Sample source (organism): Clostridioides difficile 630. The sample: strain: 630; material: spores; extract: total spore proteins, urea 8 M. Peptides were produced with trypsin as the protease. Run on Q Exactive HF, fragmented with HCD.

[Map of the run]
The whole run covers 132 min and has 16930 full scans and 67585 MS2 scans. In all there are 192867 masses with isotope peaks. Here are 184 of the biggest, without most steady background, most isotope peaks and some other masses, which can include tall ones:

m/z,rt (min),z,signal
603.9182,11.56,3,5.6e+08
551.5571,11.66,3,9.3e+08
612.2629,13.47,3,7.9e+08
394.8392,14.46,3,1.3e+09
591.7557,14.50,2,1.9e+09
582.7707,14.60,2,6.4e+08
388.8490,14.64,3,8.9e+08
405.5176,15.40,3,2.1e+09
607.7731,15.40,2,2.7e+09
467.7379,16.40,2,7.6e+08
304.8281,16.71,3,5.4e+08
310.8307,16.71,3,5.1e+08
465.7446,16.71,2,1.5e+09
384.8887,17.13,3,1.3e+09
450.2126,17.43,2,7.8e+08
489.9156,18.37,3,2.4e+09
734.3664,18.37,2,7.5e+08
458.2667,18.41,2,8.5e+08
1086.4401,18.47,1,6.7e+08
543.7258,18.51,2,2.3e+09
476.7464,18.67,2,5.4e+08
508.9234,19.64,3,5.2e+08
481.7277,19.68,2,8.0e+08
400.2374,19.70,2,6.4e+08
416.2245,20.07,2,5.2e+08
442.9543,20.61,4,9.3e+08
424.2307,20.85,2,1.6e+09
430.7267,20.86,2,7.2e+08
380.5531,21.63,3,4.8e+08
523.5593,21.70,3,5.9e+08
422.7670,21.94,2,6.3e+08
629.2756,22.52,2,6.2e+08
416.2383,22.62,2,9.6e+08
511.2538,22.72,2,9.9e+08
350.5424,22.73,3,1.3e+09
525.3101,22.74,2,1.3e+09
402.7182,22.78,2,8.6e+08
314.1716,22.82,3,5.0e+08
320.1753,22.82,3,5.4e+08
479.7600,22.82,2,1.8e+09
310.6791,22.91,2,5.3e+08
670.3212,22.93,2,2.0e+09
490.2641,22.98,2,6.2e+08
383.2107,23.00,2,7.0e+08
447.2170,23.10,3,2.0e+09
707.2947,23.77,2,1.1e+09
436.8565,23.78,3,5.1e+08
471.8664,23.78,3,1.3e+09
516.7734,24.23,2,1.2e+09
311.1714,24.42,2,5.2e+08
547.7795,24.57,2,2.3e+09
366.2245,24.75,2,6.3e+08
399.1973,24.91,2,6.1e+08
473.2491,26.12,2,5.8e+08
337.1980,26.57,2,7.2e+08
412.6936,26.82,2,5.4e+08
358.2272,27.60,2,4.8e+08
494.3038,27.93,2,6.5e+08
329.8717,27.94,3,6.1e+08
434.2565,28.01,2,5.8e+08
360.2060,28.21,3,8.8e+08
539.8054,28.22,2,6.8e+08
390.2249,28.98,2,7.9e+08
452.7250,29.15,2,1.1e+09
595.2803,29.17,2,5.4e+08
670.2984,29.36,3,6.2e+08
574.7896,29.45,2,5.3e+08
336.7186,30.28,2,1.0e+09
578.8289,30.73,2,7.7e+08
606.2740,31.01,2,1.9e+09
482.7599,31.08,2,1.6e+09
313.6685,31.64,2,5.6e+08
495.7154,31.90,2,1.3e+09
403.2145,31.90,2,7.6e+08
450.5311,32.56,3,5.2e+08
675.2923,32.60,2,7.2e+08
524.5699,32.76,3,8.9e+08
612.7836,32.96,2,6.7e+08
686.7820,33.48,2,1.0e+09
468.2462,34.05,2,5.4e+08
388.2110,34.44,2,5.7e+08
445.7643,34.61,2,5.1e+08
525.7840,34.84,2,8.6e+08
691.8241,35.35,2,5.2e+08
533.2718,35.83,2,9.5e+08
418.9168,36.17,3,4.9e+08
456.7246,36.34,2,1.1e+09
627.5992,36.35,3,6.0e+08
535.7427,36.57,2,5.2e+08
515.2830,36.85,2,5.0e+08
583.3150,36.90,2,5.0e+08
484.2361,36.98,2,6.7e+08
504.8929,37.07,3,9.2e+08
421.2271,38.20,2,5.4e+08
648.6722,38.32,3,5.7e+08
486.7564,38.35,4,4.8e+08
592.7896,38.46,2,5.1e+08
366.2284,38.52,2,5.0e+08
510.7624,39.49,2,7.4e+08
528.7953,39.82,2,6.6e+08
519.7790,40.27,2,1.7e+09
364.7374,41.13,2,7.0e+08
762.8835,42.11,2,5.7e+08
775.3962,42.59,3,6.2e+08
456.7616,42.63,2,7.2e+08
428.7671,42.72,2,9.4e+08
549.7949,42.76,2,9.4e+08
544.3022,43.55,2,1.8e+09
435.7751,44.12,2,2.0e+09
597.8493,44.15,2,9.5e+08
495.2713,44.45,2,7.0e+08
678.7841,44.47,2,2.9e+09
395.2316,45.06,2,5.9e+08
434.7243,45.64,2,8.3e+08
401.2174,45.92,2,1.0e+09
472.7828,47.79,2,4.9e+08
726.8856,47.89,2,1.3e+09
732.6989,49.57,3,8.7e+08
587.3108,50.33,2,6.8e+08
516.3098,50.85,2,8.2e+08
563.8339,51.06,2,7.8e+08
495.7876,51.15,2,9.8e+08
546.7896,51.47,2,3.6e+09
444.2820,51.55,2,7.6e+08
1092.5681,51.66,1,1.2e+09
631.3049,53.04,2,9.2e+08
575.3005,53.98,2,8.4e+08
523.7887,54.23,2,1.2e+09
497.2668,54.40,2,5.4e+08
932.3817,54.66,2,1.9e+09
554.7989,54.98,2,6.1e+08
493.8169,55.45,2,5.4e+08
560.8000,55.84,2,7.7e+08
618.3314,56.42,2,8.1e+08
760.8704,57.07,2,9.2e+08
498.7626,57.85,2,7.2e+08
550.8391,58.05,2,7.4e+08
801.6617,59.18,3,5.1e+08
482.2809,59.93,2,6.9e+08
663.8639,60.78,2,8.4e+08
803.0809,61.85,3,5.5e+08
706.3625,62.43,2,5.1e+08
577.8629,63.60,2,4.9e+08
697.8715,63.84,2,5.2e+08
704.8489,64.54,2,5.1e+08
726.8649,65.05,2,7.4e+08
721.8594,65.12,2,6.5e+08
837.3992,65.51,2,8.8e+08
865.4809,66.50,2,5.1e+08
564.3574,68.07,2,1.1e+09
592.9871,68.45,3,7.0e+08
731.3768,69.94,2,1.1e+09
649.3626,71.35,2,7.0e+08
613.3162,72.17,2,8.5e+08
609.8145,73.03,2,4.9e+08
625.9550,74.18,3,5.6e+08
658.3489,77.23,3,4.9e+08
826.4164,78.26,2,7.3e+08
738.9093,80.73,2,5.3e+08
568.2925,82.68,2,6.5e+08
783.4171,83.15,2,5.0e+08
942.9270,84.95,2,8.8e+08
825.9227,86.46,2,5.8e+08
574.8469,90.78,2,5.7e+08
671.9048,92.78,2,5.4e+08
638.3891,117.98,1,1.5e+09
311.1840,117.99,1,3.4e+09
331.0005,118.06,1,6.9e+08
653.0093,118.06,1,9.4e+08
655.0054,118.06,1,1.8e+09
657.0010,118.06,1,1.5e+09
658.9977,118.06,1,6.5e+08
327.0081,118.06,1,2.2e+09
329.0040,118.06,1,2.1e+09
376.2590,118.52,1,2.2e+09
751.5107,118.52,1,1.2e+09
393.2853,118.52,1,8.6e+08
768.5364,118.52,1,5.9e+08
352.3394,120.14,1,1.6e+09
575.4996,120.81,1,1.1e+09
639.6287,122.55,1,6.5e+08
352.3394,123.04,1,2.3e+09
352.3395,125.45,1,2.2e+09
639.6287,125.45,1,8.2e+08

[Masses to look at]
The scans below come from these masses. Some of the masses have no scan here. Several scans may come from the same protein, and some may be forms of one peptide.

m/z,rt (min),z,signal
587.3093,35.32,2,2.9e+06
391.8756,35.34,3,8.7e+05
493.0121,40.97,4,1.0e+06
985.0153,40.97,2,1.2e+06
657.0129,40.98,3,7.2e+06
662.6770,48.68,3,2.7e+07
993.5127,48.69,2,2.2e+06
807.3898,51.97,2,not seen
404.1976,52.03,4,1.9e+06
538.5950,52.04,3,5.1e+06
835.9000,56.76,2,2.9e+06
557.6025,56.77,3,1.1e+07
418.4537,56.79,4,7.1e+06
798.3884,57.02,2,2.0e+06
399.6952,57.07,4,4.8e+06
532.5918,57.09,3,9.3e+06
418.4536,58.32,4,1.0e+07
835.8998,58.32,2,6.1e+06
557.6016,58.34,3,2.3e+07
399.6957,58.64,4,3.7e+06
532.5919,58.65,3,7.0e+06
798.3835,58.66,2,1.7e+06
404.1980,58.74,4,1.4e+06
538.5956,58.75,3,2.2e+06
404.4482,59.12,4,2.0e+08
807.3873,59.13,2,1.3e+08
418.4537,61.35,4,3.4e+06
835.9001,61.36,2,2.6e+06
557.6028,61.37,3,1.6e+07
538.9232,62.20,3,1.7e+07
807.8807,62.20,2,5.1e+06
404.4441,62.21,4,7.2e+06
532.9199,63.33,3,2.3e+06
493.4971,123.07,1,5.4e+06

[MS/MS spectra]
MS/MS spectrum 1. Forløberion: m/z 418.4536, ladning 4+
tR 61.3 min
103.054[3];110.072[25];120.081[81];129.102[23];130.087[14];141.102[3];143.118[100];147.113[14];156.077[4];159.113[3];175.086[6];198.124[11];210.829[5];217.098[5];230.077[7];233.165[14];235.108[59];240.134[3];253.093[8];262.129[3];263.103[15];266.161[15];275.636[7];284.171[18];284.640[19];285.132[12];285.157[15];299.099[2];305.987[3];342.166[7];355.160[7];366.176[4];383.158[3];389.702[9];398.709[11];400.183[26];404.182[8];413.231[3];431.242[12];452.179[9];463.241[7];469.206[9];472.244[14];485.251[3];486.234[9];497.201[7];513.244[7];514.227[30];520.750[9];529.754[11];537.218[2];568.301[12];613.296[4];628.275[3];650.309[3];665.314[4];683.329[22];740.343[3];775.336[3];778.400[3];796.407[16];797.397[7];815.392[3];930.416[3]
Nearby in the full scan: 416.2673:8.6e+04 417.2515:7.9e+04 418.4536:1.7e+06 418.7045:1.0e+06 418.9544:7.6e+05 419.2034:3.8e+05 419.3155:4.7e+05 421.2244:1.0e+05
What each peak is: [(110.072, "H immonium"), (120.081, "F immonium"), (129.102, "y1-H2O+"), (130.087, "y1-NH3+"), (143.118, "a1+"), (147.113, "y1+"), (230.077, "int ND"), (235.108, "int DF-CO"), (253.093, "int DH"), (263.103, "int DF"), (266.161, "y2-H2O+"), (284.171, "y2+"), (285.157, "b2+"), (342.166, "y5++"), (366.176, "int LDH"), (383.158, "b3-NH3+"), (389.702, "y6-H2O++"), (398.709, "y6++"), (400.183, "b3+"), (413.231, "y3-H2O+"), (431.242, "y3+"), (463.241, "y7-H2O++"), (472.244, "y7++"), (486.234, "a4+"), (497.201, "b4-NH3+"), (513.244, "int FLDH"), (514.227, "b4+"), (520.750, "y8-H2O++"), (529.754, "y8++"), (537.218, "int DHFH"), (568.301, "y4+"), (613.296, "b5+"), (665.314, "y5-H2O+"), (683.329, "y5+"), (778.400, "y6-H2O+"), (796.407, "y6+")]
Ranked matches:
1) (+57.02)-INDNVDFLDHFHK: moderate
From: YmaF family (BN1095_1300077, A0A031WGR9), if the peptide is right

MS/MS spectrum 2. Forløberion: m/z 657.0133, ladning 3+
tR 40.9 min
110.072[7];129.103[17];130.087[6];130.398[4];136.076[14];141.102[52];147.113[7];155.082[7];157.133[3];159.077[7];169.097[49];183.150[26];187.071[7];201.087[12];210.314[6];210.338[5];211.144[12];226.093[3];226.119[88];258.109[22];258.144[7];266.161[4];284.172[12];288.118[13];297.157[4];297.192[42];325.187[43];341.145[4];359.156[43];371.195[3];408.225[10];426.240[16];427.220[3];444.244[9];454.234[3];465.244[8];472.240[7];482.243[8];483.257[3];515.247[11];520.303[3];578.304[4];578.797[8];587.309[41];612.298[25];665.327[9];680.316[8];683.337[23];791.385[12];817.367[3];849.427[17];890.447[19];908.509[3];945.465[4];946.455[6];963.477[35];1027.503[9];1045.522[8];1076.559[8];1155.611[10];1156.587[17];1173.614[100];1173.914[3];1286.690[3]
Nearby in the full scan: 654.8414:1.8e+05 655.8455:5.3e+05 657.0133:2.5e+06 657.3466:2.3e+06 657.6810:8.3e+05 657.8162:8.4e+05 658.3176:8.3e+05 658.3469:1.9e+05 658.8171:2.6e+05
What each peak is: [(110.072, "H immonium"), (129.103, "y1-H2O+"), (130.087, "y1-NH3+"), (141.102, "a2+"), (147.113, "y1+"), (159.077, "int TG"), (169.097, "b2+"), (183.150, "int IP-CO"), (187.071, "int GE"), (201.087, "int EA"), (211.144, "int IP"), (226.119, "b3+"), (258.109, "int GEA"), (258.144, "int GVT"), (266.161, "y2-H2O+"), (284.172, "y2+"), (288.118, "int TGE"), (297.192, "a4+"), (325.187, "b4+"), (359.156, "int TGEA"), (371.195, "int GEAI"), (408.225, "b5-H2O+"), (426.240, "b5+"), (465.244, "b6-H2O+"), (482.243, "y9++"), (483.257, "b6+"), (520.303, "y4+"), (578.304, "y11-H2O++"), (578.797, "y11-NH3++"), (587.309, "y11++"), (612.298, "b7+"), (665.327, "b8-H2O+"), (683.337, "b8+"), (849.427, "y8+"), (945.465, "y9-H2O+"), (946.455, "y9-NH3+"), (963.477, "y9+"), (1076.559, "y10+"), (1155.611, "y11-H2O+"), (1156.587, "y11-NH3+"), (1173.614, "y11+"), (1286.690, "y12+")]
Ranked matches:
1) (+26.02)-AAGVTGEAIPINGGTNHVHK: strong
From: YmaF family (BN1095_1300077, A0A031WGR9)

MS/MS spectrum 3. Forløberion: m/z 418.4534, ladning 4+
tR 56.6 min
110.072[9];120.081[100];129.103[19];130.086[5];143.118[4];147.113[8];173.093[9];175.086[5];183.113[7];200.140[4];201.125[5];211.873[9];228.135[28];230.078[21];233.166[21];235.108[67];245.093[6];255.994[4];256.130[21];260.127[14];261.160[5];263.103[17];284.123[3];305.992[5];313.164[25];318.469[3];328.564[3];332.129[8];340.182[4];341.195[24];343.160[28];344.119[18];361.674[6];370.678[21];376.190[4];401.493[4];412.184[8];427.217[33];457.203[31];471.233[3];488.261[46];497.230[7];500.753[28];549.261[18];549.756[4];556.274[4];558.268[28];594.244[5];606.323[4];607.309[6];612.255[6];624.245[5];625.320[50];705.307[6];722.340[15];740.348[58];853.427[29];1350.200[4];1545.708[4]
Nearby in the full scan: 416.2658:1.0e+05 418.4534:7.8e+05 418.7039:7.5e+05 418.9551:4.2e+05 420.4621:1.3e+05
What each peak is: [(110.072, "H immonium"), (120.081, "F immonium"), (129.103, "y1-H2O+"), (130.086, "y1-NH3+"), (147.113, "y1+"), (200.140, "a2+"), (228.135, "b2+"), (230.078, "int ND"), (233.166, "int FL-CO"), (235.108, "int DF-CO"), (261.160, "int FL"), (263.103, "int DF"), (313.164, "y4++"), (341.195, "y2+"), (343.160, "b3+"), (344.119, "int NDN"), (361.674, "y5-H2O++"), (370.678, "y5++"), (427.217, "y6++"), (457.203, "b4+"), (471.233, "y3-NH3+"), (488.261, "y3+"), (500.753, "y7++"), (549.261, "y8-H2O++"), (549.756, "y8-NH3++"), (556.274, "b5+"), (558.268, "y8++"), (594.244, "int DHFH(+57.02)"), (607.309, "y4-H2O+"), (625.320, "y4+"), (722.340, "y11++"), (740.348, "y5+"), (853.427, "y6+")]
Ranked matches:
1) INDNVDFLDHFH(+57.02)K: strong
From: YmaF family (BN1095_1300077, A0A031WGR9)

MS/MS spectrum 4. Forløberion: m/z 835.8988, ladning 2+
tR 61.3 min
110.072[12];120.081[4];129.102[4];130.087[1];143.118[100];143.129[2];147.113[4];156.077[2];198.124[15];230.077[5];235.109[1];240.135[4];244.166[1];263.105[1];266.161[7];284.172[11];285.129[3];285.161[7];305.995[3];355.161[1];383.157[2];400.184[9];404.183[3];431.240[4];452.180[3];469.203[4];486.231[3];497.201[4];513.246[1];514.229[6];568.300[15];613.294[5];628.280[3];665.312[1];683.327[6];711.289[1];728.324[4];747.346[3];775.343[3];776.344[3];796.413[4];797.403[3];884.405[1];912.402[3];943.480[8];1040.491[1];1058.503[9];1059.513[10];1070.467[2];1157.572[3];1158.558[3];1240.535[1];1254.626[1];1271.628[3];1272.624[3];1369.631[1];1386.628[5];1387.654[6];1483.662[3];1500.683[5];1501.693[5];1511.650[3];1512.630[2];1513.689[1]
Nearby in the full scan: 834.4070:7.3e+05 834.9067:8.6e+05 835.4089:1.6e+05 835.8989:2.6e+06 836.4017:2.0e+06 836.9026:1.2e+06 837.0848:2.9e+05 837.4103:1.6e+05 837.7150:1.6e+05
What each peak is: [(110.072, "H immonium"), (120.081, "F immonium"), (129.102, "y1-H2O+"), (130.087, "y1-NH3+"), (143.118, "a1+"), (147.113, "y1+"), (230.077, "int ND"), (235.109, "int DF-CO"), (263.105, "int DF"), (266.161, "y2-H2O+"), (284.172, "y2+"), (285.161, "b2+"), (383.157, "b3-NH3+"), (400.184, "b3+"), (431.240, "y3+"), (486.231, "a4+"), (497.201, "b4-NH3+"), (513.246, "int FLDH"), (514.229, "b4+"), (568.300, "y4+"), (613.294, "b5+"), (665.312, "y5-H2O+"), (683.327, "y5+"), (711.289, "b6-NH3+"), (728.324, "b6+"), (796.413, "y6+"), (943.480, "y7+"), (1040.491, "y8-H2O+"), (1058.503, "y8+"), (1059.513, "y8+ M+1"), (1157.572, "y9+"), (1271.628, "y10+"), (1272.624, "y10+ M+1"), (1369.631, "b11-H2O+"), (1386.628, "y11+"), (1483.662, "y12-NH3+"), (1500.683, "y12+"), (1501.693, "y12+ M+1")]
Ranked matches:
1) (+57.02)-INDNVDFLDHFHK: strong
From: YmaF family (BN1095_1300077, A0A031WGR9)

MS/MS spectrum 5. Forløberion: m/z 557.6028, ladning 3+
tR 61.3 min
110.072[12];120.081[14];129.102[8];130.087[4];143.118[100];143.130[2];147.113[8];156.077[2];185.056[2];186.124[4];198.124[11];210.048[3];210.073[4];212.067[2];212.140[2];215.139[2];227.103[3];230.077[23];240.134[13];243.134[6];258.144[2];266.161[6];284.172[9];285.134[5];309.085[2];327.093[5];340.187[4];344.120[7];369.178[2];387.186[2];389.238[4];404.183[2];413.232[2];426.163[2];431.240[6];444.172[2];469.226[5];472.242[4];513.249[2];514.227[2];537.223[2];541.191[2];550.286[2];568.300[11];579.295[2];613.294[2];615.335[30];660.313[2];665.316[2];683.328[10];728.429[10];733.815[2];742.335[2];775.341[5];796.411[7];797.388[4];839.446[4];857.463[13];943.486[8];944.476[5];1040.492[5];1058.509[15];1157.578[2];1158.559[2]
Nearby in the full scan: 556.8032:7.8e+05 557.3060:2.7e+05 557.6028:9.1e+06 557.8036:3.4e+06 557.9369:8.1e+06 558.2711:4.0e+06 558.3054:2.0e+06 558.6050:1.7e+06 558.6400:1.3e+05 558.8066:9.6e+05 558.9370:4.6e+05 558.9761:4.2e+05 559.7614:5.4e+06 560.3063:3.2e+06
Same neutral mass as scan 4, in a different charge state and at about the same time. The peaks in common include scan 4's y2+, y3+, y4+, y5+, y6+, y7+, y8+ and y9+.
What each peak is: [(110.072, "H immonium"), (120.081, "F immonium"), (129.102, "y1-H2O+"), (130.087, "y1-NH3+"), (143.118, "a1+"), (147.113, "y1+"), (230.077, "int ND"), (266.161, "y2-H2O+"), (284.172, "y2+"), (285.134, "int HF"), (344.120, "int NDN"), (413.232, "y3-H2O+"), (431.240, "y3+"), (444.172, "int DNVD"), (472.242, "y7++"), (513.249, "int FLDH"), (514.227, "b4+"), (537.223, "int DHFH"), (550.286, "y4-H2O+"), (568.300, "y4+"), (579.295, "y9++"), (613.294, "b5+"), (665.316, "y5-H2O+"), (683.328, "y5+"), (742.335, "y12-NH3++"), (796.411, "y6+"), (943.486, "y7+"), (1040.492, "y8-H2O+"), (1058.509, "y8+"), (1157.578, "y9+")]
Ranked matches:
1) (+57.02)-INDNVDFLDHFHK: moderate
From: YmaF family (BN1095_1300077, A0A031WGR9), if the peptide is right

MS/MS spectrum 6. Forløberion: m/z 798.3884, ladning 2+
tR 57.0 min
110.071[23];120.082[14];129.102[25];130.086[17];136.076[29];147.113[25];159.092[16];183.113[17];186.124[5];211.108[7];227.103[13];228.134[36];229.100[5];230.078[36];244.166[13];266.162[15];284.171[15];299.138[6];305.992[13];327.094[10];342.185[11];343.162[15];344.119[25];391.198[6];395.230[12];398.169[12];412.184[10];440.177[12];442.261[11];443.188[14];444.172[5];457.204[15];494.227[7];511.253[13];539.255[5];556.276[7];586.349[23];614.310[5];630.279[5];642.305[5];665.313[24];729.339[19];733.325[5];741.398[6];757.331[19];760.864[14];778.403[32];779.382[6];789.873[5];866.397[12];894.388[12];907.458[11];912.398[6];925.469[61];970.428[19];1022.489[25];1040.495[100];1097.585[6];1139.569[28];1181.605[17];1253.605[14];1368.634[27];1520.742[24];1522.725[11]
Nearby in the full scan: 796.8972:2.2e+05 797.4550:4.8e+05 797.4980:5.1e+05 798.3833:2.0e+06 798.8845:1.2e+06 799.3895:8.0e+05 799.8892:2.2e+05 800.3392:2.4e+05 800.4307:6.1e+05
Relative to scan 3, this peptide measures about 75.02 Da lighter. Shared peaks include scan 3's b2+, b3+, b4+, b5+ and y1+. Moved by the same mass: scan 3's y5+ to 665.313, y6+ to 778.403.
What each peak is: [(110.071, "H immonium"), (120.082, "F immonium"), (129.102, "y1-H2O+"), (130.086, "y1-NH3+"), (147.113, "y1+"), (211.108, "b2-NH3+"), (228.134, "b2+"), (230.078, "int ND"), (266.162, "y2-H2O+"), (284.171, "y2+"), (343.162, "b3+"), (344.119, "int NDN"), (440.177, "b4-NH3+"), (443.188, "int NDNV"), (444.172, "int DNVD"), (457.204, "b4+"), (556.276, "b5+"), (665.313, "y5+"), (733.325, "y12-NH3++"), (778.403, "y6+"), (789.873, "p-NH3++"), (907.458, "y7-H2O+"), (925.469, "y7+"), (1022.489, "y8-H2O+"), (1040.495, "y8+"), (1139.569, "y9+"), (1253.605, "y10+"), (1368.634, "y11+")]
Ranked matches:
1) INDNVDFLD(-18.01)HFHK: strong
From: YmaF family (BN1095_1300077, A0A031WGR9)

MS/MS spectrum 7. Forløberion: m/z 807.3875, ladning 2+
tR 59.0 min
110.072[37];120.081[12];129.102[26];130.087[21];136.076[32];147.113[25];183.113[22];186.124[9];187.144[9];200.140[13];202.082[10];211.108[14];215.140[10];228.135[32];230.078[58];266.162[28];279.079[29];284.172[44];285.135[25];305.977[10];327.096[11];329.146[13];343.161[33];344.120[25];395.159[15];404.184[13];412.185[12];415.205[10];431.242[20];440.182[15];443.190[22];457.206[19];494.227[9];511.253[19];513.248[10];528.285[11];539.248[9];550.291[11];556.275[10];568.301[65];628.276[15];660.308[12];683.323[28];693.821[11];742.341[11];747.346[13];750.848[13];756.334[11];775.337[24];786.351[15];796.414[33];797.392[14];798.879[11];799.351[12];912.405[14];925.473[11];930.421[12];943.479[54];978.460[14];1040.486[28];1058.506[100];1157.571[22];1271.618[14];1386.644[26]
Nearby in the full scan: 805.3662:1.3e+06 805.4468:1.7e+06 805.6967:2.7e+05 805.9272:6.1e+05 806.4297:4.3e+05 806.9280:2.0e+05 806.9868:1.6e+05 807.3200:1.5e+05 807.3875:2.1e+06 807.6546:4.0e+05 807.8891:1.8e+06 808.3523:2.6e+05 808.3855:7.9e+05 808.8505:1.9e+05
Relative to scan 4, the neutral mass is about 57.02 Da lighter. The peaks in common include scan 4's y4+, y5+, y6+, y7+, y8+, y9+, y10+ and y11+. Shifted by that mass: that scan's b2+ to 228.135, b3+ to 343.161, b4+ to 457.206, b5+ to 556.275.
What each peak is: [(110.072, "H immonium"), (120.081, "F immonium"), (129.102, "y1-H2O+"), (130.087, "y1-NH3+"), (147.113, "y1+"), (200.140, "a2+"), (202.082, "int ND-CO"), (211.108, "b2-NH3+"), (228.135, "b2+"), (230.078, "int ND"), (266.162, "y2-H2O+"), (284.172, "y2+"), (285.135, "int HF"), (329.146, "int DNV"), (343.161, "b3+"), (344.120, "int NDN"), (431.242, "y3+"), (440.182, "b4-NH3+"), (443.190, "int NDNV"), (457.206, "b4+"), (513.248, "int FLDH"), (539.248, "b5-NH3+"), (550.291, "y4-H2O+"), (556.275, "b5+"), (568.301, "y4+"), (683.323, "y5+"), (693.821, "y11++"), (742.341, "y12-NH3++"), (750.848, "y12++"), (796.414, "y6+"), (798.879, "p-NH3++"), (925.473, "y7-H2O+"), (943.479, "y7+"), (1040.486, "y8-H2O+"), (1058.506, "y8+"), (1157.571, "y9+"), (1271.618, "y10+"), (1386.644, "y11+")]
Ranked matches:
1) INDNVDFLDHFHK: very strong
From: YmaF family (BN1095_1300077, A0A031WGR9)

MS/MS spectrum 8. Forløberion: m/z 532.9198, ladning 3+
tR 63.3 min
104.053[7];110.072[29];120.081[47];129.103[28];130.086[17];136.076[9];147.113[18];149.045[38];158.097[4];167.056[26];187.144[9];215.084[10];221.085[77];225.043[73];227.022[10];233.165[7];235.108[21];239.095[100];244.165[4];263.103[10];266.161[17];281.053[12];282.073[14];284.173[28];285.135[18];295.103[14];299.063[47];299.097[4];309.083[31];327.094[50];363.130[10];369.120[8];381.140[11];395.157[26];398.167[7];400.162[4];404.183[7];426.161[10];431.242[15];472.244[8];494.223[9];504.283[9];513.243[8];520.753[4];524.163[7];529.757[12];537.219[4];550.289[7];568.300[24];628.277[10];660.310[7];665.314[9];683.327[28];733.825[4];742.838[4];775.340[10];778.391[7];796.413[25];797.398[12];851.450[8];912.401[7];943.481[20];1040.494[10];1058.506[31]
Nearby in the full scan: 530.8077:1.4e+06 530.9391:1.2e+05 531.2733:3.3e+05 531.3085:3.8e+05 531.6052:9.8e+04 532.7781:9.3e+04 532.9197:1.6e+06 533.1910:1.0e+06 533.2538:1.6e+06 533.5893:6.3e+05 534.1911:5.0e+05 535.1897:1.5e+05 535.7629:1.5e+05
What each peak is: [(110.072, "H immonium"), (120.081, "F immonium"), (129.103, "y1-H2O+"), (130.086, "y1-NH3+"), (147.113, "y1+"), (266.161, "y2-H2O+"), (284.173, "y2+"), (327.094, "int N(-17.03)DN"), (400.162, "int DHF"), (426.161, "int N(-17.03)DNV"), (431.242, "y3+"), (472.244, "y7++"), (513.243, "int FLDH"), (520.753, "y8-H2O++"), (529.757, "y8++"), (537.219, "int DHFH"), (550.289, "y4-H2O+"), (568.300, "y4+"), (665.314, "y5-H2O+"), (683.327, "y5+"), (733.825, "y12-NH3++"), (796.413, "y6+"), (943.481, "y7+"), (1040.494, "y8-H2O+"), (1058.506, "y8+")]
Ranked matches:
1) IN(-17.03)DNVDFLDHFHK: very weak
2) INDN(-17.03)VDFLDHFHK: very weak
The fragments leave the site open.
From: YmaF family (BN1095_1300077, A0A031WGR9), if the peptide is right

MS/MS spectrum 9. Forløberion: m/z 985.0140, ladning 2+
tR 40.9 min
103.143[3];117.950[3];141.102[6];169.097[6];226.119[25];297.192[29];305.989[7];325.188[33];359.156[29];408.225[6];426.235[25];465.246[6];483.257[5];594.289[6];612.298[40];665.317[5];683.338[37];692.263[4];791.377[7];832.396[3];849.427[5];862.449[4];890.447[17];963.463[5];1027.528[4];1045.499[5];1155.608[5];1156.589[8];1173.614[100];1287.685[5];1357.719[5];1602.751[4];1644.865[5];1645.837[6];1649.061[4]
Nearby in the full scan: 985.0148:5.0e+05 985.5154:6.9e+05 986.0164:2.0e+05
Same neutral mass as scan 2, at another charge and at about the same time. Shared peaks include that scan's b3+, b4+, b5+, b6+, b7+, b8+, y8+ and y11+.
What each peak is: [(141.102, "a2+"), (169.097, "b2+"), (226.119, "b3+"), (297.192, "a4+"), (325.188, "b4+"), (359.156, "int TGEA"), (408.225, "b5-H2O+"), (426.235, "b5+"), (465.246, "b6-H2O+"), (483.257, "b6+"), (594.289, "b7-H2O+"), (612.298, "b7+"), (683.338, "b8+"), (849.427, "y8+"), (1155.608, "y11-H2O+"), (1156.589, "y11-NH3+"), (1173.614, "y11+")]
Ranked matches:
1) (+26.02)-AAGVTGEAIPINGGTNHVHK: strong
From: YmaF family (BN1095_1300077, A0A031WGR9)

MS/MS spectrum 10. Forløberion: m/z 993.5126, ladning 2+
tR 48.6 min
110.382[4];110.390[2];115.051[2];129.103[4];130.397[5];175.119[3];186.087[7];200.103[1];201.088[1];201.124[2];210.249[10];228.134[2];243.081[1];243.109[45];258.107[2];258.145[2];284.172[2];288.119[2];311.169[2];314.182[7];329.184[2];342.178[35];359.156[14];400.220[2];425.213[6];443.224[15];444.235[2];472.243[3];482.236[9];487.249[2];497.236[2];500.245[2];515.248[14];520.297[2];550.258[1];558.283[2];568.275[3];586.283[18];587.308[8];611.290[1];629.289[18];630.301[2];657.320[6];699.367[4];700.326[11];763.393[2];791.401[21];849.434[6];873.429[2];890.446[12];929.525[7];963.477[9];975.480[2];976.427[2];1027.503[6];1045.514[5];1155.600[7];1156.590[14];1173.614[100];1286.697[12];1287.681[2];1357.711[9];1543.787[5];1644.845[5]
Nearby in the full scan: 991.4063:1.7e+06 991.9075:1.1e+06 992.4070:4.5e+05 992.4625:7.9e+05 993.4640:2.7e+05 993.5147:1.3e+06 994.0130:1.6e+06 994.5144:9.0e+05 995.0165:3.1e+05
Relative to scan 2, this peptide measures about 16.99 Da heavier. Shared peaks include that scan's y2+, y4+, y8+, y9+, y11+, y11++ and y12+. Moved by the same mass: scan 2's b2+ to 186.087, b3+ to 243.109, b4+ to 342.178, b5+ to 443.224, b6+ to 500.245.
What each peak is: [(115.051, "b1+"), (129.103, "y1-H2O+"), (186.087, "b2+"), (201.088, "int EA"), (201.124, "int VT"), (228.134, "int IN"), (243.109, "b3+"), (258.107, "int GEA"), (258.145, "int GVT"), (284.172, "y2+"), (288.119, "int TGE"), (314.182, "a4+"), (329.184, "int AGVT"), (342.178, "b4+"), (359.156, "int TGEA"), (425.213, "b5-H2O+"), (443.224, "b5+"), (482.236, "b6-H2O+"), (500.245, "b6+"), (520.297, "y4+"), (587.308, "y11++"), (629.289, "b7+"), (700.326, "b8+"), (763.393, "y15-H2O++"), (849.434, "y8+"), (963.477, "y9+"), (1155.600, "y11-H2O+"), (1156.590, "y11-NH3+"), (1173.614, "y11+"), (1286.697, "y12+"), (1543.787, "y15+"), (1644.845, "y16+")]
Ranked matches:
1) (+43.01)-AAGVTGEAIPINGGTNHVHK: strong
From: YmaF family (BN1095_1300077, A0A031WGR9)

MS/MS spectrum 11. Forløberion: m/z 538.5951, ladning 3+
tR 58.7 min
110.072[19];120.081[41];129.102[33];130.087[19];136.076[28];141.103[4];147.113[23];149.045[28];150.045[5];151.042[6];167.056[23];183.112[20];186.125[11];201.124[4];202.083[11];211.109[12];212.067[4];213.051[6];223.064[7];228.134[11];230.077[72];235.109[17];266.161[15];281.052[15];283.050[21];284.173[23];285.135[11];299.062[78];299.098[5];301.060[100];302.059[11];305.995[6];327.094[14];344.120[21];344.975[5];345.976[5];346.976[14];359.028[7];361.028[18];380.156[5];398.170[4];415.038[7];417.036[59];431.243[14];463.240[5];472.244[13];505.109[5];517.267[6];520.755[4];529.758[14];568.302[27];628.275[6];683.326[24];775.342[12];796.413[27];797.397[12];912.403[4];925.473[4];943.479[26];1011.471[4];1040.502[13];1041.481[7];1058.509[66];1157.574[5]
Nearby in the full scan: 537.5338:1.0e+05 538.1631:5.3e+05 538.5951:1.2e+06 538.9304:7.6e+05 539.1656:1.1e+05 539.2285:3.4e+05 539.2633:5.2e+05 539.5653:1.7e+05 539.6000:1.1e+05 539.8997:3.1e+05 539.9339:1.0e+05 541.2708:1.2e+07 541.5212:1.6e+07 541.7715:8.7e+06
The same neutral mass as scan 7, at another charge and at about the same time. Shared peaks include that scan's y2+, y3+, y4+, y5+, y6+, y7+, y8+ and y9+.
What each peak is: [(110.072, "H immonium"), (120.081, "F immonium"), (129.102, "y1-H2O+"), (130.087, "y1-NH3+"), (147.113, "y1+"), (211.109, "b2-NH3+"), (228.134, "b2+"), (266.161, "y2-H2O+"), (284.173, "y2+"), (344.120, "int NDN"), (431.243, "y3+"), (463.240, "y7-H2O++"), (472.244, "y7++"), (520.755, "y8-H2O++"), (529.758, "y8++"), (568.302, "y4+"), (683.326, "y5+"), (796.413, "y6+"), (925.473, "y7-H2O+"), (943.479, "y7+"), (1040.502, "y8-H2O+"), (1041.481, "y8-NH3+"), (1058.509, "y8+"), (1157.574, "y9+")]
Ranked matches:
1) INDNVDFLDHFHK: very strong
From: YmaF family (BN1095_1300077, A0A031WGR9)

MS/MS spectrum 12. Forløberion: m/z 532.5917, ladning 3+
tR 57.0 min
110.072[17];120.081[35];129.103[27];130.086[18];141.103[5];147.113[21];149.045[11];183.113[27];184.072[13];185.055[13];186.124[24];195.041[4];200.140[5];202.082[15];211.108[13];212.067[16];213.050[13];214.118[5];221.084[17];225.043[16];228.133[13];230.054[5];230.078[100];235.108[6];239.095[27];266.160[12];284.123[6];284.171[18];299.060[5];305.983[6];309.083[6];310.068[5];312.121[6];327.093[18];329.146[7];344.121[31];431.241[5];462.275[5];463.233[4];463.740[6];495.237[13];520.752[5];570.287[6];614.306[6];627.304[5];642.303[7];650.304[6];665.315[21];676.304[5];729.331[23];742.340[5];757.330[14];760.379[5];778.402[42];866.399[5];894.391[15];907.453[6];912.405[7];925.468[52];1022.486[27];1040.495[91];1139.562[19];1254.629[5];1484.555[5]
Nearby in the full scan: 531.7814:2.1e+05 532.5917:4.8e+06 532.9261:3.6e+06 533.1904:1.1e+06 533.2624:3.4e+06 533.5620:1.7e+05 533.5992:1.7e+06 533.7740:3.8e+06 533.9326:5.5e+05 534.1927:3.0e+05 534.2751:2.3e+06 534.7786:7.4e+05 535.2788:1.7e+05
The same neutral mass as scan 6, in a different charge state and at about the same time. Recurring here: that scan's b2+, y1+, y2+, y5+, y6+, y7+, y8+ and y9+.
What each peak is: [(110.072, "H immonium"), (120.081, "F immonium"), (129.103, "y1-H2O+"), (130.086, "y1-NH3+"), (147.113, "y1+"), (186.124, "int NV-CO"), (200.140, "a2+"), (202.082, "int ND-CO"), (211.108, "b2-NH3+"), (214.118, "int NV"), (228.133, "b2+"), (230.078, "int ND"), (266.160, "y2-H2O+"), (284.171, "y2+"), (329.146, "int DNV"), (344.121, "int NDN"), (431.241, "y3+"), (463.233, "y7++"), (495.237, "int FLD(-18.01)H"), (520.752, "y8++"), (570.287, "y9++"), (627.304, "y10++"), (665.315, "y5+"), (676.304, "y11-NH3++"), (760.379, "y6-H2O+"), (778.402, "y6+"), (907.453, "y7-H2O+"), (925.468, "y7+"), (1022.486, "y8-H2O+"), (1040.495, "y8+"), (1139.562, "y9+")]
Ranked matches:
1) INDNVDFLD(-18.01)HFHK: strong
From: YmaF family (BN1095_1300077, A0A031WGR9)

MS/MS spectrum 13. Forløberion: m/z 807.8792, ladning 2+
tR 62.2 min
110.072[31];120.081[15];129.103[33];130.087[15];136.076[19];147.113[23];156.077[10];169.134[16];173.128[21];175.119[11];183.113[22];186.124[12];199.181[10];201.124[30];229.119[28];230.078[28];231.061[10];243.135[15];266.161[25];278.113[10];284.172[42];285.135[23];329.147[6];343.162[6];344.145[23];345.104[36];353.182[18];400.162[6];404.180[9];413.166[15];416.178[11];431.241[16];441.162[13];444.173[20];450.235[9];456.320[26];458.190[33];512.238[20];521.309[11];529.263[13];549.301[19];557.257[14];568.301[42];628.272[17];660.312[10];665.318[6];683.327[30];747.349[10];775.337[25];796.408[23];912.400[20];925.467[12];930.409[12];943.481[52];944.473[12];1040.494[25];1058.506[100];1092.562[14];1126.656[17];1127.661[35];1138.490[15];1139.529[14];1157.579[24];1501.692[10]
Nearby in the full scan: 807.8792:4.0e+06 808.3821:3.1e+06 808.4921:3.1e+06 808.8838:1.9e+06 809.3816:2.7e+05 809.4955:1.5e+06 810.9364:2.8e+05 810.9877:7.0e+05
Relative to scan 11, the neutral mass is about 0.98 Da heavier. Shared peaks include that scan's y2+, y3+, y4+, y5+, y6+, y7+, y8+ and y9+. Moved by the same mass: scan 11's b2+ to 229.119.
What each peak is: [(110.072, "H immonium"), (120.081, "F immonium"), (129.103, "y1-H2O+"), (130.087, "y1-NH3+"), (147.113, "y1+"), (201.124, "a2+"), (229.119, "b2+"), (230.078, "int DN"), (231.061, "int N(+0.98)D"), (266.161, "y2-H2O+"), (284.172, "y2+"), (285.135, "int HF"), (329.147, "int DNV"), (344.145, "b3+"), (345.104, "int N(+0.98)DN"), (400.162, "int DHF"), (431.241, "y3+"), (441.162, "b4-NH3+"), (444.173, "int N(+0.98)DNV"), (458.190, "b4+"), (529.263, "a5+"), (557.257, "b5+"), (568.301, "y4+"), (665.318, "y5-H2O+"), (683.327, "y5+"), (796.408, "y6+"), (925.467, "y7-H2O+"), (943.481, "y7+"), (1040.494, "y8-H2O+"), (1058.506, "y8+"), (1157.579, "y9+")]
Ranked matches:
1) IN(+0.98)DNVDFLDHFHK: very strong
From: YmaF family (BN1095_1300077, A0A031WGR9)

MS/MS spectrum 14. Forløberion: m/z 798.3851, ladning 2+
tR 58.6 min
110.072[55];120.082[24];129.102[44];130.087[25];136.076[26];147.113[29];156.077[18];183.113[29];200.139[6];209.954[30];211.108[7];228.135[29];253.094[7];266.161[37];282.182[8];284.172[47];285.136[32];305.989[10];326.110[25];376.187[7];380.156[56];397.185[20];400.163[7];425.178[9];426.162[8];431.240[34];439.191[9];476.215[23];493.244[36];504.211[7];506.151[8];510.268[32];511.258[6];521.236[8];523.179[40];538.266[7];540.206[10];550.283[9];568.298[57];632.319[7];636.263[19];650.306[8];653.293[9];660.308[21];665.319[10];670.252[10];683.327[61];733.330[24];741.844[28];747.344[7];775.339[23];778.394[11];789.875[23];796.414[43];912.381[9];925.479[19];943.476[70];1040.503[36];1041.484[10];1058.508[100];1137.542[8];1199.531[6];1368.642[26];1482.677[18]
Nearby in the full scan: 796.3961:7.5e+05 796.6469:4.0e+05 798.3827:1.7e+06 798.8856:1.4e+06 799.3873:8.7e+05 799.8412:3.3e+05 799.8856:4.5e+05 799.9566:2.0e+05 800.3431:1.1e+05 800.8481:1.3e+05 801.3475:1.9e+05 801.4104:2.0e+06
Same neutral mass as scan 12, at another charge, but 2 min later. A modification may sit on another residue here, which would move the fragments between the two sites. Shared peaks include that scan's b2+, y1+, y2+ and y3+.
What each peak is: [(110.072, "H immonium"), (120.082, "F immonium"), (129.102, "y1-H2O+"), (130.087, "y1-NH3+"), (147.113, "y1+"), (200.139, "a2+"), (211.108, "b2-NH3+"), (228.135, "b2+"), (253.094, "int DH"), (266.161, "y2-H2O+"), (284.172, "y2+"), (285.136, "int HF"), (326.110, "int ND(-18.01)N"), (376.187, "int DFL"), (400.163, "int DHF"), (425.178, "int ND(-18.01)NV"), (426.162, "int D(-18.01)NVD"), (431.240, "y3+"), (439.191, "b4+"), (476.215, "int NVDF"), (510.268, "a5+"), (521.236, "b5-NH3+"), (538.266, "b5+"), (568.298, "y4+"), (636.263, "b6-NH3+"), (653.293, "b6+"), (665.319, "y5-H2O+"), (683.327, "y5+"), (733.330, "y12-NH3++"), (741.844, "y12++"), (778.394, "y6-H2O+"), (789.875, "p-NH3++"), (796.414, "y6+"), (925.479, "y7-H2O+"), (943.476, "y7+"), (1040.503, "y8-H2O+"), (1041.484, "y8-NH3+"), (1058.508, "y8+"), (1368.642, "y11+"), (1482.677, "y12+")]
Ranked matches:
1) IND(-18.01)NVDFLDHFHK: strong
From: YmaF family (BN1095_1300077, A0A031WGR9)

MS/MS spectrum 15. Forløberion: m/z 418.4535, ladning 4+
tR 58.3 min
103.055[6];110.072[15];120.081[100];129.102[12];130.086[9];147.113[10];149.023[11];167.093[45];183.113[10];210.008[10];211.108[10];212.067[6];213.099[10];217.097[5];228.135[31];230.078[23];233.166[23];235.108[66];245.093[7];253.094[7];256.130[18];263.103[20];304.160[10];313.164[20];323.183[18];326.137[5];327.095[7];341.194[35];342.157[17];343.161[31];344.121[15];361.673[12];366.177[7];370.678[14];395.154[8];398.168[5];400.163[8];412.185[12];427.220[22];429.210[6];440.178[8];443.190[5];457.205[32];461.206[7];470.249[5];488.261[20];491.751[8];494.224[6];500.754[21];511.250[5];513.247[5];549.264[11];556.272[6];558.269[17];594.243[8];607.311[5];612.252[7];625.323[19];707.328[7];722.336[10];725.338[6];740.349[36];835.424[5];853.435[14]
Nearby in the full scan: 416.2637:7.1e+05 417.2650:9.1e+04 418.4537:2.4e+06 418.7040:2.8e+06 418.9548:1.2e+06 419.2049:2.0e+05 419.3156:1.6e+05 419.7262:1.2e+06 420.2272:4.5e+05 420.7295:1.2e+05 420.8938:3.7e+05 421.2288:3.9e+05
Same precursor as scan 3, but 2 min later. Shared peaks include scan 3's y4++, y5+, y5++, y6+, y6++, y7++, y8++ and y11++.
What each peak is: [(110.072, "H immonium"), (120.081, "F immonium"), (129.102, "y1-H2O+"), (130.086, "y1-NH3+"), (147.113, "y1+"), (211.108, "b2-NH3+"), (228.135, "b2+"), (230.078, "int ND"), (235.108, "int DF-CO"), (253.094, "int DH"), (263.103, "int DF"), (313.164, "y4++"), (323.183, "y2-H2O+"), (326.137, "b3-NH3+"), (341.194, "y2+"), (342.157, "int FH(+57.02)"), (343.161, "b3+"), (344.121, "int NDN"), (361.673, "y5-H2O++"), (366.177, "int LDH"), (370.678, "y5++"), (400.163, "int DHF"), (427.220, "y6++"), (429.210, "a4+"), (440.178, "b4-NH3+"), (443.190, "int NDNV"), (457.205, "b4+"), (470.249, "y3-H2O+"), (488.261, "y3+"), (491.751, "y7-H2O++"), (500.754, "y7++"), (513.247, "int FLDH"), (549.264, "y8-H2O++"), (556.272, "b5+"), (558.269, "y8++"), (594.243, "int DHFH(+57.02)"), (607.311, "y4-H2O+"), (625.323, "y4+"), (722.336, "y11++"), (740.349, "y5+"), (835.424, "y6-H2O+"), (853.435, "y6+")]
Ranked matches:
1) INDNVDFLDHFH(+57.02)K: strong
From: YmaF family (BN1095_1300077, A0A031WGR9)

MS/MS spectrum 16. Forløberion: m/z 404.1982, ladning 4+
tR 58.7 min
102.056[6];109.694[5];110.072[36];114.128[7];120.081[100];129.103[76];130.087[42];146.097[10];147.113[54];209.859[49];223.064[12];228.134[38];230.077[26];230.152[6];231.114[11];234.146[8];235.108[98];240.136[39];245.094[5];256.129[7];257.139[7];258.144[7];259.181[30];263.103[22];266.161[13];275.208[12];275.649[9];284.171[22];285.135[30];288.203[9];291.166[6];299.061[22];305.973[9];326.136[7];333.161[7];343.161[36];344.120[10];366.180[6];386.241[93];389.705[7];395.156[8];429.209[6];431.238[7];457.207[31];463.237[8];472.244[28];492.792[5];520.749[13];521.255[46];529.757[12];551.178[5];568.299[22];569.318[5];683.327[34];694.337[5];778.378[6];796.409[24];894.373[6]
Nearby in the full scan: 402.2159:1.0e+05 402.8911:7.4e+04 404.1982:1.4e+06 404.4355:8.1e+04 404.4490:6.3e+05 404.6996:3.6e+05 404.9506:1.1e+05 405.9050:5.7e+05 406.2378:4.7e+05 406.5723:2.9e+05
Same neutral mass as scan 11, in a different charge state and at about the same time. Shared peaks include that scan's y1+, y2+, y3+, y4+, y5+, y6+, y7++ and y8++.
What each peak is: [(110.072, "H immonium"), (120.081, "F immonium"), (129.103, "y1-H2O+"), (130.087, "y1-NH3+"), (147.113, "y1+"), (228.134, "b2+"), (230.077, "int ND"), (235.108, "int DF-CO"), (257.139, "int HF-CO"), (263.103, "int DF"), (266.161, "y2-H2O+"), (284.171, "y2+"), (285.135, "int HF"), (326.136, "b3-NH3+"), (333.161, "y5-H2O++"), (343.161, "b3+"), (344.120, "int NDN"), (366.180, "int LDH"), (389.705, "y6-H2O++"), (429.209, "a4+"), (431.238, "y3+"), (457.207, "b4+"), (463.237, "y7-H2O++"), (472.244, "y7++"), (520.749, "y8-H2O++"), (529.757, "y8++"), (568.299, "y4+"), (683.327, "y5+"), (796.409, "y6+")]
Ranked matches:
1) INDNVDFLDHFHK: very strong
From: YmaF family (BN1095_1300077, A0A031WGR9)

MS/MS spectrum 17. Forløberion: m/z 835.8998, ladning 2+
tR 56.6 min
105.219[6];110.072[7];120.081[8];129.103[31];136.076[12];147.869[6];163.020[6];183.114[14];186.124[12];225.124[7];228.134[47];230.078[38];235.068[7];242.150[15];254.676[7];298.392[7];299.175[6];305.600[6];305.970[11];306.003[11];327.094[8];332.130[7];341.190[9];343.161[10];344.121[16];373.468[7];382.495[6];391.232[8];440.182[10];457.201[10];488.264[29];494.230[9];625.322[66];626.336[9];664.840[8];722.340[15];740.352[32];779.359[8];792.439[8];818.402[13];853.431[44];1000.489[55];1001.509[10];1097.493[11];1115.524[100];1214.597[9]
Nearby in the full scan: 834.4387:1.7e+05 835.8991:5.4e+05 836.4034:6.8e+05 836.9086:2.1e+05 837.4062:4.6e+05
Same neutral mass as scan 15, at another charge, but 2 min earlier. The peaks in common include that scan's b3+, b4+, y2+, y3+, y4+, y5+, y6+ and y11++.
What each peak is: [(110.072, "H immonium"), (120.081, "F immonium"), (129.103, "y1-H2O+"), (228.134, "b2+"), (230.078, "int ND"), (341.190, "y2+"), (343.161, "b3+"), (344.121, "int NDN"), (440.182, "b4-NH3+"), (457.201, "b4+"), (488.264, "y3+"), (625.322, "y4+"), (722.340, "y11++"), (740.352, "y5+"), (779.359, "y12++"), (853.431, "y6+"), (1000.489, "y7+"), (1115.524, "y8+"), (1214.597, "y9+")]
Ranked matches:
1) INDNVDFLDHFH(+57.02)K: moderate
From: YmaF family (BN1095_1300077, A0A031WGR9), if the peptide is right

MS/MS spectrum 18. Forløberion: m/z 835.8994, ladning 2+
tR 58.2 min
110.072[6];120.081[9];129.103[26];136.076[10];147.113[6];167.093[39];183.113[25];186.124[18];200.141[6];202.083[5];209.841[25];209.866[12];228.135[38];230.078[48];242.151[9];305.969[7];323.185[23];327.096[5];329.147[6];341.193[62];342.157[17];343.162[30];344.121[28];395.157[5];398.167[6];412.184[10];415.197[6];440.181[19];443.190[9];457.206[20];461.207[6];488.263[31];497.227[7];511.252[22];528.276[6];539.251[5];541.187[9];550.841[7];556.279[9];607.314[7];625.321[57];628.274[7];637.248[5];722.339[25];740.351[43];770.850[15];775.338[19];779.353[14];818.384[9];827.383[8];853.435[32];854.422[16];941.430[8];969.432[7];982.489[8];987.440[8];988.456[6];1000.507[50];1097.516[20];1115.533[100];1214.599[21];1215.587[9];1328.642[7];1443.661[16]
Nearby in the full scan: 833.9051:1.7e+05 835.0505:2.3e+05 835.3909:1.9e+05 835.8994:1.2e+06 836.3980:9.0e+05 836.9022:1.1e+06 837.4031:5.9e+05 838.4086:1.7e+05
The same neutral mass as scan 3, at another charge, but 2 min later. The peaks in common include that scan's b5+, y1+, y2+, y3+, y4+, y5+, y6+ and y11++.
What each peak is: [(110.072, "H immonium"), (120.081, "F immonium"), (129.103, "y1-H2O+"), (147.113, "y1+"), (200.141, "a2+"), (202.083, "int ND-CO"), (228.135, "b2+"), (230.078, "int ND"), (323.185, "y2-H2O+"), (329.147, "int DNV"), (341.193, "y2+"), (342.157, "int FH(+57.02)"), (343.162, "b3+"), (344.121, "int NDN"), (440.181, "b4-NH3+"), (443.190, "int NDNV"), (457.206, "b4+"), (488.263, "y3+"), (528.276, "a5+"), (539.251, "b5-NH3+"), (556.279, "b5+"), (607.314, "y4-H2O+"), (625.321, "y4+"), (722.339, "y11++"), (740.351, "y5+"), (770.850, "y12-NH3++"), (779.353, "y12++"), (827.383, "p-NH3++"), (853.435, "y6+"), (982.489, "y7-H2O+"), (1000.507, "y7+"), (1097.516, "y8-H2O+"), (1115.533, "y8+"), (1214.599, "y9+"), (1328.642, "y10+"), (1443.661, "y11+")]
Ranked matches:
1) INDNVDFLDHFH(+57.02)K: strong
From: YmaF family (BN1095_1300077, A0A031WGR9)

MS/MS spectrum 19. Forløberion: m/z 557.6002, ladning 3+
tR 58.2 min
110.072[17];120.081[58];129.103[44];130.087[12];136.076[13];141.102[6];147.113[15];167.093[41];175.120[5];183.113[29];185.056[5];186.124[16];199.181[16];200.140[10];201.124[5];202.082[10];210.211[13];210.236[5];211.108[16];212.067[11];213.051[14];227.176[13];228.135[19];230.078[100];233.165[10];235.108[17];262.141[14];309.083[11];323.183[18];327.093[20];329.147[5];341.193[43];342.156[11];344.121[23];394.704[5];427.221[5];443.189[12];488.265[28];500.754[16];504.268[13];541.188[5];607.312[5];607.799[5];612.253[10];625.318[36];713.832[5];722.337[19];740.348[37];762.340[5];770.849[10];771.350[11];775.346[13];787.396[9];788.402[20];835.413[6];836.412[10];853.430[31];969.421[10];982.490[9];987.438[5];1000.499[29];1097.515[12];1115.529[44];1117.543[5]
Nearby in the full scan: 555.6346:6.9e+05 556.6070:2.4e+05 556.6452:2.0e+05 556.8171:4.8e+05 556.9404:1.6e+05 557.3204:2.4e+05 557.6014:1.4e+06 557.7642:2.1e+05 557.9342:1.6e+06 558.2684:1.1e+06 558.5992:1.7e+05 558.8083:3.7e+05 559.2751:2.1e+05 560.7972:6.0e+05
The same neutral mass as scan 18, at another charge and at about the same time. The peaks in common include that scan's y2+, y3+, y4+, y5+, y6+, y7+, y8+ and y11++.
What each peak is: [(110.072, "H immonium"), (120.081, "F immonium"), (129.103, "y1-H2O+"), (130.087, "y1-NH3+"), (147.113, "y1+"), (200.140, "a2+"), (202.082, "int ND-CO"), (211.108, "b2-NH3+"), (228.135, "b2+"), (230.078, "int ND"), (323.183, "y2-H2O+"), (329.147, "int DNV"), (341.193, "y2+"), (342.156, "int FH(+57.02)"), (344.121, "int NDN"), (427.221, "y6++"), (443.189, "int NDNV"), (488.265, "y3+"), (500.754, "y7++"), (607.312, "y4-H2O+"), (607.799, "y9++"), (625.318, "y4+"), (713.832, "y11-NH3++"), (722.337, "y11++"), (740.348, "y5+"), (770.849, "y12-NH3++"), (771.350, "y12-NH3++ M+1"), (835.413, "y6-H2O+"), (836.412, "y6-NH3+"), (853.430, "y6+"), (982.490, "y7-H2O+"), (1000.499, "y7+"), (1097.515, "y8-H2O+"), (1115.529, "y8+")]
Ranked matches:
1) INDNVDFLDHFH(+57.02)K: strong
From: YmaF family (BN1095_1300077, A0A031WGR9)

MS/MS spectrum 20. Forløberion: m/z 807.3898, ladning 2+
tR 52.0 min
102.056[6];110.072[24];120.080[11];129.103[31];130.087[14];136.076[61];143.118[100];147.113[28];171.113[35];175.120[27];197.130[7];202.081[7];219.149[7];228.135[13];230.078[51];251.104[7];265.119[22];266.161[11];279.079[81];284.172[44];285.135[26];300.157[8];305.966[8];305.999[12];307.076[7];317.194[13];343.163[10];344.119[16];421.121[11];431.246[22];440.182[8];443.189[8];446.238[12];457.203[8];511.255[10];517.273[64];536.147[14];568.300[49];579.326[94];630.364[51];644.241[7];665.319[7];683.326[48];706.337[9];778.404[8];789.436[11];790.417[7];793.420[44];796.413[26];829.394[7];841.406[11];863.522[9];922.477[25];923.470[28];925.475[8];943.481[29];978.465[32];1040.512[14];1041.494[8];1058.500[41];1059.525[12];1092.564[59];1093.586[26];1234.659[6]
The same neutral mass as scan 16, in a different charge state, but 7 min earlier. Recurring here: that scan's b3+, b4+, y1+, y2+, y3+, y4+, y5+ and y6+.
What each peak is: [(110.072, "H immonium"), (120.080, "F immonium"), (129.103, "y1-H2O+"), (130.087, "y1-NH3+"), (147.113, "y1+"), (228.135, "b2+"), (266.161, "y2-H2O+"), (284.172, "y2+"), (343.163, "b3+"), (344.119, "int NDN"), (431.246, "y3+"), (440.182, "b4-NH3+"), (443.189, "int NDNV"), (457.203, "b4+"), (568.300, "y4+"), (665.319, "y5-H2O+"), (683.326, "y5+"), (778.404, "y6-H2O+"), (796.413, "y6+"), (925.475, "y7-H2O+"), (943.481, "y7+"), (1041.494, "y8-NH3+"), (1058.500, "y8+")]
Ranked matches:
1) INDNVDFLDHFHK: very strong
From: YmaF family (BN1095_1300077, A0A031WGR9)

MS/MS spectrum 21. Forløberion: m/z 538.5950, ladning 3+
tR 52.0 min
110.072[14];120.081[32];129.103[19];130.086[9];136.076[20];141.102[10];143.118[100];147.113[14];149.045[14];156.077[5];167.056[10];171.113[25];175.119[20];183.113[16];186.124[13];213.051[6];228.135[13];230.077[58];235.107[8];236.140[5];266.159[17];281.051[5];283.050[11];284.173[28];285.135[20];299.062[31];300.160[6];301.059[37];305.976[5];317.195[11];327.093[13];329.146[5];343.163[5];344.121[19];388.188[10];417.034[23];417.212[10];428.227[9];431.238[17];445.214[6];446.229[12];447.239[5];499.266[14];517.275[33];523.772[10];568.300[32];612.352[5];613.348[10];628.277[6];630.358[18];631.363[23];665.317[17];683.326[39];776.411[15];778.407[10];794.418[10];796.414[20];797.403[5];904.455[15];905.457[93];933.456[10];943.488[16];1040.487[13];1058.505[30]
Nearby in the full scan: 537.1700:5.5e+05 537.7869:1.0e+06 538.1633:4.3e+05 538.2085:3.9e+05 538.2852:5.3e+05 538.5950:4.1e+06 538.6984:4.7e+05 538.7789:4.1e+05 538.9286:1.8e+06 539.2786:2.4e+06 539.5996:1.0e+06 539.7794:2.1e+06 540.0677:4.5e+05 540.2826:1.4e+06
Same precursor as scan 11, but 7 min earlier. Shared peaks include that scan's y1+, y2+, y3+, y4+, y5+, y6+, y7+ and y8+.
What each peak is: [(110.072, "H immonium"), (120.081, "F immonium"), (129.103, "y1-H2O+"), (130.086, "y1-NH3+"), (147.113, "y1+"), (228.135, "b2+"), (284.173, "y2+"), (329.146, "int DNV"), (343.163, "b3+"), (344.121, "int NDN"), (431.238, "y3+"), (568.300, "y4+"), (665.317, "y5-H2O+"), (683.326, "y5+"), (778.407, "y6-H2O+"), (796.414, "y6+"), (943.488, "y7+"), (1040.487, "y8-H2O+"), (1058.505, "y8+")]
Ranked matches:
1) INDNVDFLDHFHK: very strong
From: YmaF family (BN1095_1300077, A0A031WGR9)

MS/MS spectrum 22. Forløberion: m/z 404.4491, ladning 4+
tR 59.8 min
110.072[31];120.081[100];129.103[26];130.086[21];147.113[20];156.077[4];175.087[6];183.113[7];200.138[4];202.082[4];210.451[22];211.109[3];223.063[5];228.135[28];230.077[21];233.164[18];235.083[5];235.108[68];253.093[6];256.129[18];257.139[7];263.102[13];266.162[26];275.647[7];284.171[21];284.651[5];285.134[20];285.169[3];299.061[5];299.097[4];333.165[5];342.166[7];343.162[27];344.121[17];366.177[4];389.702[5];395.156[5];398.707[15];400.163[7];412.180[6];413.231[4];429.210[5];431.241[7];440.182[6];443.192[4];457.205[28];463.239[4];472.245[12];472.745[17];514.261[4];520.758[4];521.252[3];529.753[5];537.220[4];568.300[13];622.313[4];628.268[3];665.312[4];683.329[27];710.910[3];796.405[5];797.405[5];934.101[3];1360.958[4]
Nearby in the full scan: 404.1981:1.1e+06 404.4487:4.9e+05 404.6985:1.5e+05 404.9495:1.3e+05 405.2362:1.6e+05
What each peak is: [(110.072, "H immonium"), (120.081, "F immonium"), (129.103, "y1-H2O+"), (130.086, "y1-NH3+"), (147.113, "y1+"), (200.138, "a2+"), (202.082, "int ND-CO"), (211.109, "b2-NH3+"), (228.135, "b2+"), (230.077, "int ND"), (235.108, "int DF-CO"), (253.093, "int DH"), (257.139, "int HF-CO"), (263.102, "int DF"), (266.162, "y2-H2O+"), (284.171, "y2+"), (284.651, "y4++"), (285.134, "int HF"), (333.165, "y5-H2O++"), (342.166, "y5++"), (343.162, "b3+"), (344.121, "int NDN"), (366.177, "int LDH"), (389.702, "y6-H2O++"), (398.707, "y6++"), (400.163, "int DHF"), (413.231, "y3-H2O+"), (429.210, "a4+"), (431.241, "y3+"), (440.182, "b4-NH3+"), (457.205, "b4+"), (463.239, "y7-H2O++"), (472.245, "y7++"), (472.745, "y7++ M+1"), (520.758, "y8-H2O++"), (521.252, "y8-NH3++"), (529.753, "y8++"), (537.220, "int DHFH"), (568.300, "y4+"), (665.312, "y5-H2O+"), (683.329, "y5+"), (796.405, "y6+"), (797.405, "y6+ M+1")]
Ranked matches:
1) INDNVDFLDHFHK as its M+1 isotope: very strong
From: YmaF family (BN1095_1300077, A0A031WGR9)

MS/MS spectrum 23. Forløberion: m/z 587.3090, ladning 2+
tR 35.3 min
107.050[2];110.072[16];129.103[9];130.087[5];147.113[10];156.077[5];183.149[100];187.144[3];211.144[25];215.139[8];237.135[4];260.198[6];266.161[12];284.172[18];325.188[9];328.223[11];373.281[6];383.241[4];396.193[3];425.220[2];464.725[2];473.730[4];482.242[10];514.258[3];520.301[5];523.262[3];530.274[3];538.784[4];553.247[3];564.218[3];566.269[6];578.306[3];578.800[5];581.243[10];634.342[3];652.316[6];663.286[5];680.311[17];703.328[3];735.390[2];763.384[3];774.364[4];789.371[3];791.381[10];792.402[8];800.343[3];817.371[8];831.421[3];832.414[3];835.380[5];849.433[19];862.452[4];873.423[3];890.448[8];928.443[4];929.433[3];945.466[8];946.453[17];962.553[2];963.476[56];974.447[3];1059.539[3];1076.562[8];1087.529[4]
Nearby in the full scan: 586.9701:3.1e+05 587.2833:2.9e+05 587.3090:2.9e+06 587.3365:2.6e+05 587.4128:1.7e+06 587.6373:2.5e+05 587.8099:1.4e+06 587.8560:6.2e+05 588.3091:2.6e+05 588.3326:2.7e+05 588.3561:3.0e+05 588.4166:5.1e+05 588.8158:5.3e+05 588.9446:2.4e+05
Against scan 2, this peptide measures about 795.41 Da lighter. The peaks in common include that scan's y1+, y2+, y4+, y8+, y9+, y9++ and y10+.
What each peak is: [(110.072, "H immonium"), (129.103, "y1-H2O+"), (130.087, "y1-NH3+"), (147.113, "y1+"), (183.149, "a2+"), (211.144, "b2+"), (237.135, "int HV"), (266.161, "y2-H2O+"), (284.172, "y2+"), (325.188, "b3+"), (383.241, "y3+"), (396.193, "b8++"), (425.220, "y8++"), (473.730, "y9-NH3++"), (482.242, "y9++"), (514.258, "b10++"), (520.301, "y4+"), (530.274, "y10-NH3++"), (538.784, "y10++"), (578.306, "p-H2O++"), (578.800, "p-NH3++"), (634.342, "y5+"), (735.390, "y6+"), (763.384, "a8+"), (791.381, "b8+"), (831.421, "y8-H2O+"), (832.414, "y8-NH3+"), (849.433, "y8+"), (862.452, "a9+"), (873.423, "b9-NH3+"), (890.448, "b9+"), (945.466, "y9-H2O+"), (946.453, "y9-NH3+"), (963.476, "y9+"), (1059.539, "y10-NH3+"), (1076.562, "y10+")]
Ranked matches:
1) PINGGTNHVHK: very strong
From: YmaF family (BN1095_1300077, A0A031WGR9)

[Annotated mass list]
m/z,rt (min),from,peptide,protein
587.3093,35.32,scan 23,PINGGTNHVHK,YmaF family (A0A031WGR9)
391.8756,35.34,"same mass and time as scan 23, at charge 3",PINGGTNHVHK,YmaF family (A0A031WGR9)
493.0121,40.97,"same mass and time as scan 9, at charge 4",(+26.02)-AAGVTGEAIPINGGTNHVHK,YmaF family (A0A031WGR9)
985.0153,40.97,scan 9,(+26.02)-AAGVTGEAIPINGGTNHVHK,YmaF family (A0A031WGR9)
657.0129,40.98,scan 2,(+26.02)-AAGVTGEAIPINGGTNHVHK,YmaF family (A0A031WGR9)
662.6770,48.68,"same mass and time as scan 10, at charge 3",(+43.01)-AAGVTGEAIPINGGTNHVHK,YmaF family (A0A031WGR9)
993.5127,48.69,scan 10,(+43.01)-AAGVTGEAIPINGGTNHVHK,YmaF family (A0A031WGR9)
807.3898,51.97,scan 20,INDNVDFLDHFHK,YmaF family (A0A031WGR9)
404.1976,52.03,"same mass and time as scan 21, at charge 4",INDNVDFLDHFHK,YmaF family (A0A031WGR9)
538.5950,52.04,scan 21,INDNVDFLDHFHK,YmaF family (A0A031WGR9)
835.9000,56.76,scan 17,INDNVDFLDHFH(+57.02)K (uncertain),"YmaF family (A0A031WGR9), if the peptide is right"
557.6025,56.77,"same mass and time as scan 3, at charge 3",INDNVDFLDHFH(+57.02)K,YmaF family (A0A031WGR9)
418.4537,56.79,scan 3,INDNVDFLDHFH(+57.02)K,YmaF family (A0A031WGR9)
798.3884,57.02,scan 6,INDNVDFLD(-18.01)HFHK,YmaF family (A0A031WGR9)
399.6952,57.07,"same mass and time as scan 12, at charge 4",INDNVDFLD(-18.01)HFHK,YmaF family (A0A031WGR9)
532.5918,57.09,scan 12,INDNVDFLD(-18.01)HFHK,YmaF family (A0A031WGR9)
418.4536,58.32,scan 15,INDNVDFLDHFH(+57.02)K,YmaF family (A0A031WGR9)
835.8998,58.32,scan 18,INDNVDFLDHFH(+57.02)K,YmaF family (A0A031WGR9)
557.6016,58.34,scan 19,INDNVDFLDHFH(+57.02)K,YmaF family (A0A031WGR9)
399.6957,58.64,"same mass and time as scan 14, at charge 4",IND(-18.01)NVDFLDHFHK,YmaF family (A0A031WGR9)
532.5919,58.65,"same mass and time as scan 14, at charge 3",IND(-18.01)NVDFLDHFHK,YmaF family (A0A031WGR9)
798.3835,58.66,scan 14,IND(-18.01)NVDFLDHFHK,YmaF family (A0A031WGR9)
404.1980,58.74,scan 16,INDNVDFLDHFHK,YmaF family (A0A031WGR9)
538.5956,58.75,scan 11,INDNVDFLDHFHK,YmaF family (A0A031WGR9)
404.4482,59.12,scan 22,INDNVDFLDHFHK as its M+1 isotope,YmaF family (A0A031WGR9)
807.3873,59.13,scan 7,INDNVDFLDHFHK,YmaF family (A0A031WGR9)
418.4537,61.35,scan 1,(+57.02)-INDNVDFLDHFHK (uncertain),"YmaF family (A0A031WGR9), if the peptide is right"
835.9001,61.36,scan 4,(+57.02)-INDNVDFLDHFHK,YmaF family (A0A031WGR9)
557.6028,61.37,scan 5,(+57.02)-INDNVDFLDHFHK (uncertain),"YmaF family (A0A031WGR9), if the peptide is right"
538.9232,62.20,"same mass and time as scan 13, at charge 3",IN(+0.98)DNVDFLDHFHK,YmaF family (A0A031WGR9)
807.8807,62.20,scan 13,IN(+0.98)DNVDFLDHFHK,YmaF family (A0A031WGR9)
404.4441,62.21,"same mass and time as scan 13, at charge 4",IN(+0.98)DNVDFLDHFHK,YmaF family (A0A031WGR9)
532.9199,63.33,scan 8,IN(-17.03)DNVDFLDHFHK (only a guess),"YmaF family (A0A031WGR9), if the peptide is right"
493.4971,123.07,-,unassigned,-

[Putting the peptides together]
- Scans 2, 3, 4, 6, 7, 9, 10, 11, 12, 13, 14, 15, 16, 18, 19, 20, 21, 22 and 23: 3 peptides of YmaF family (BN1095_1300077, A0A031WGR9). These scans cover residues 56-88 of its 134 residues. Scans 1, 5, 8 and 17 may belong here too.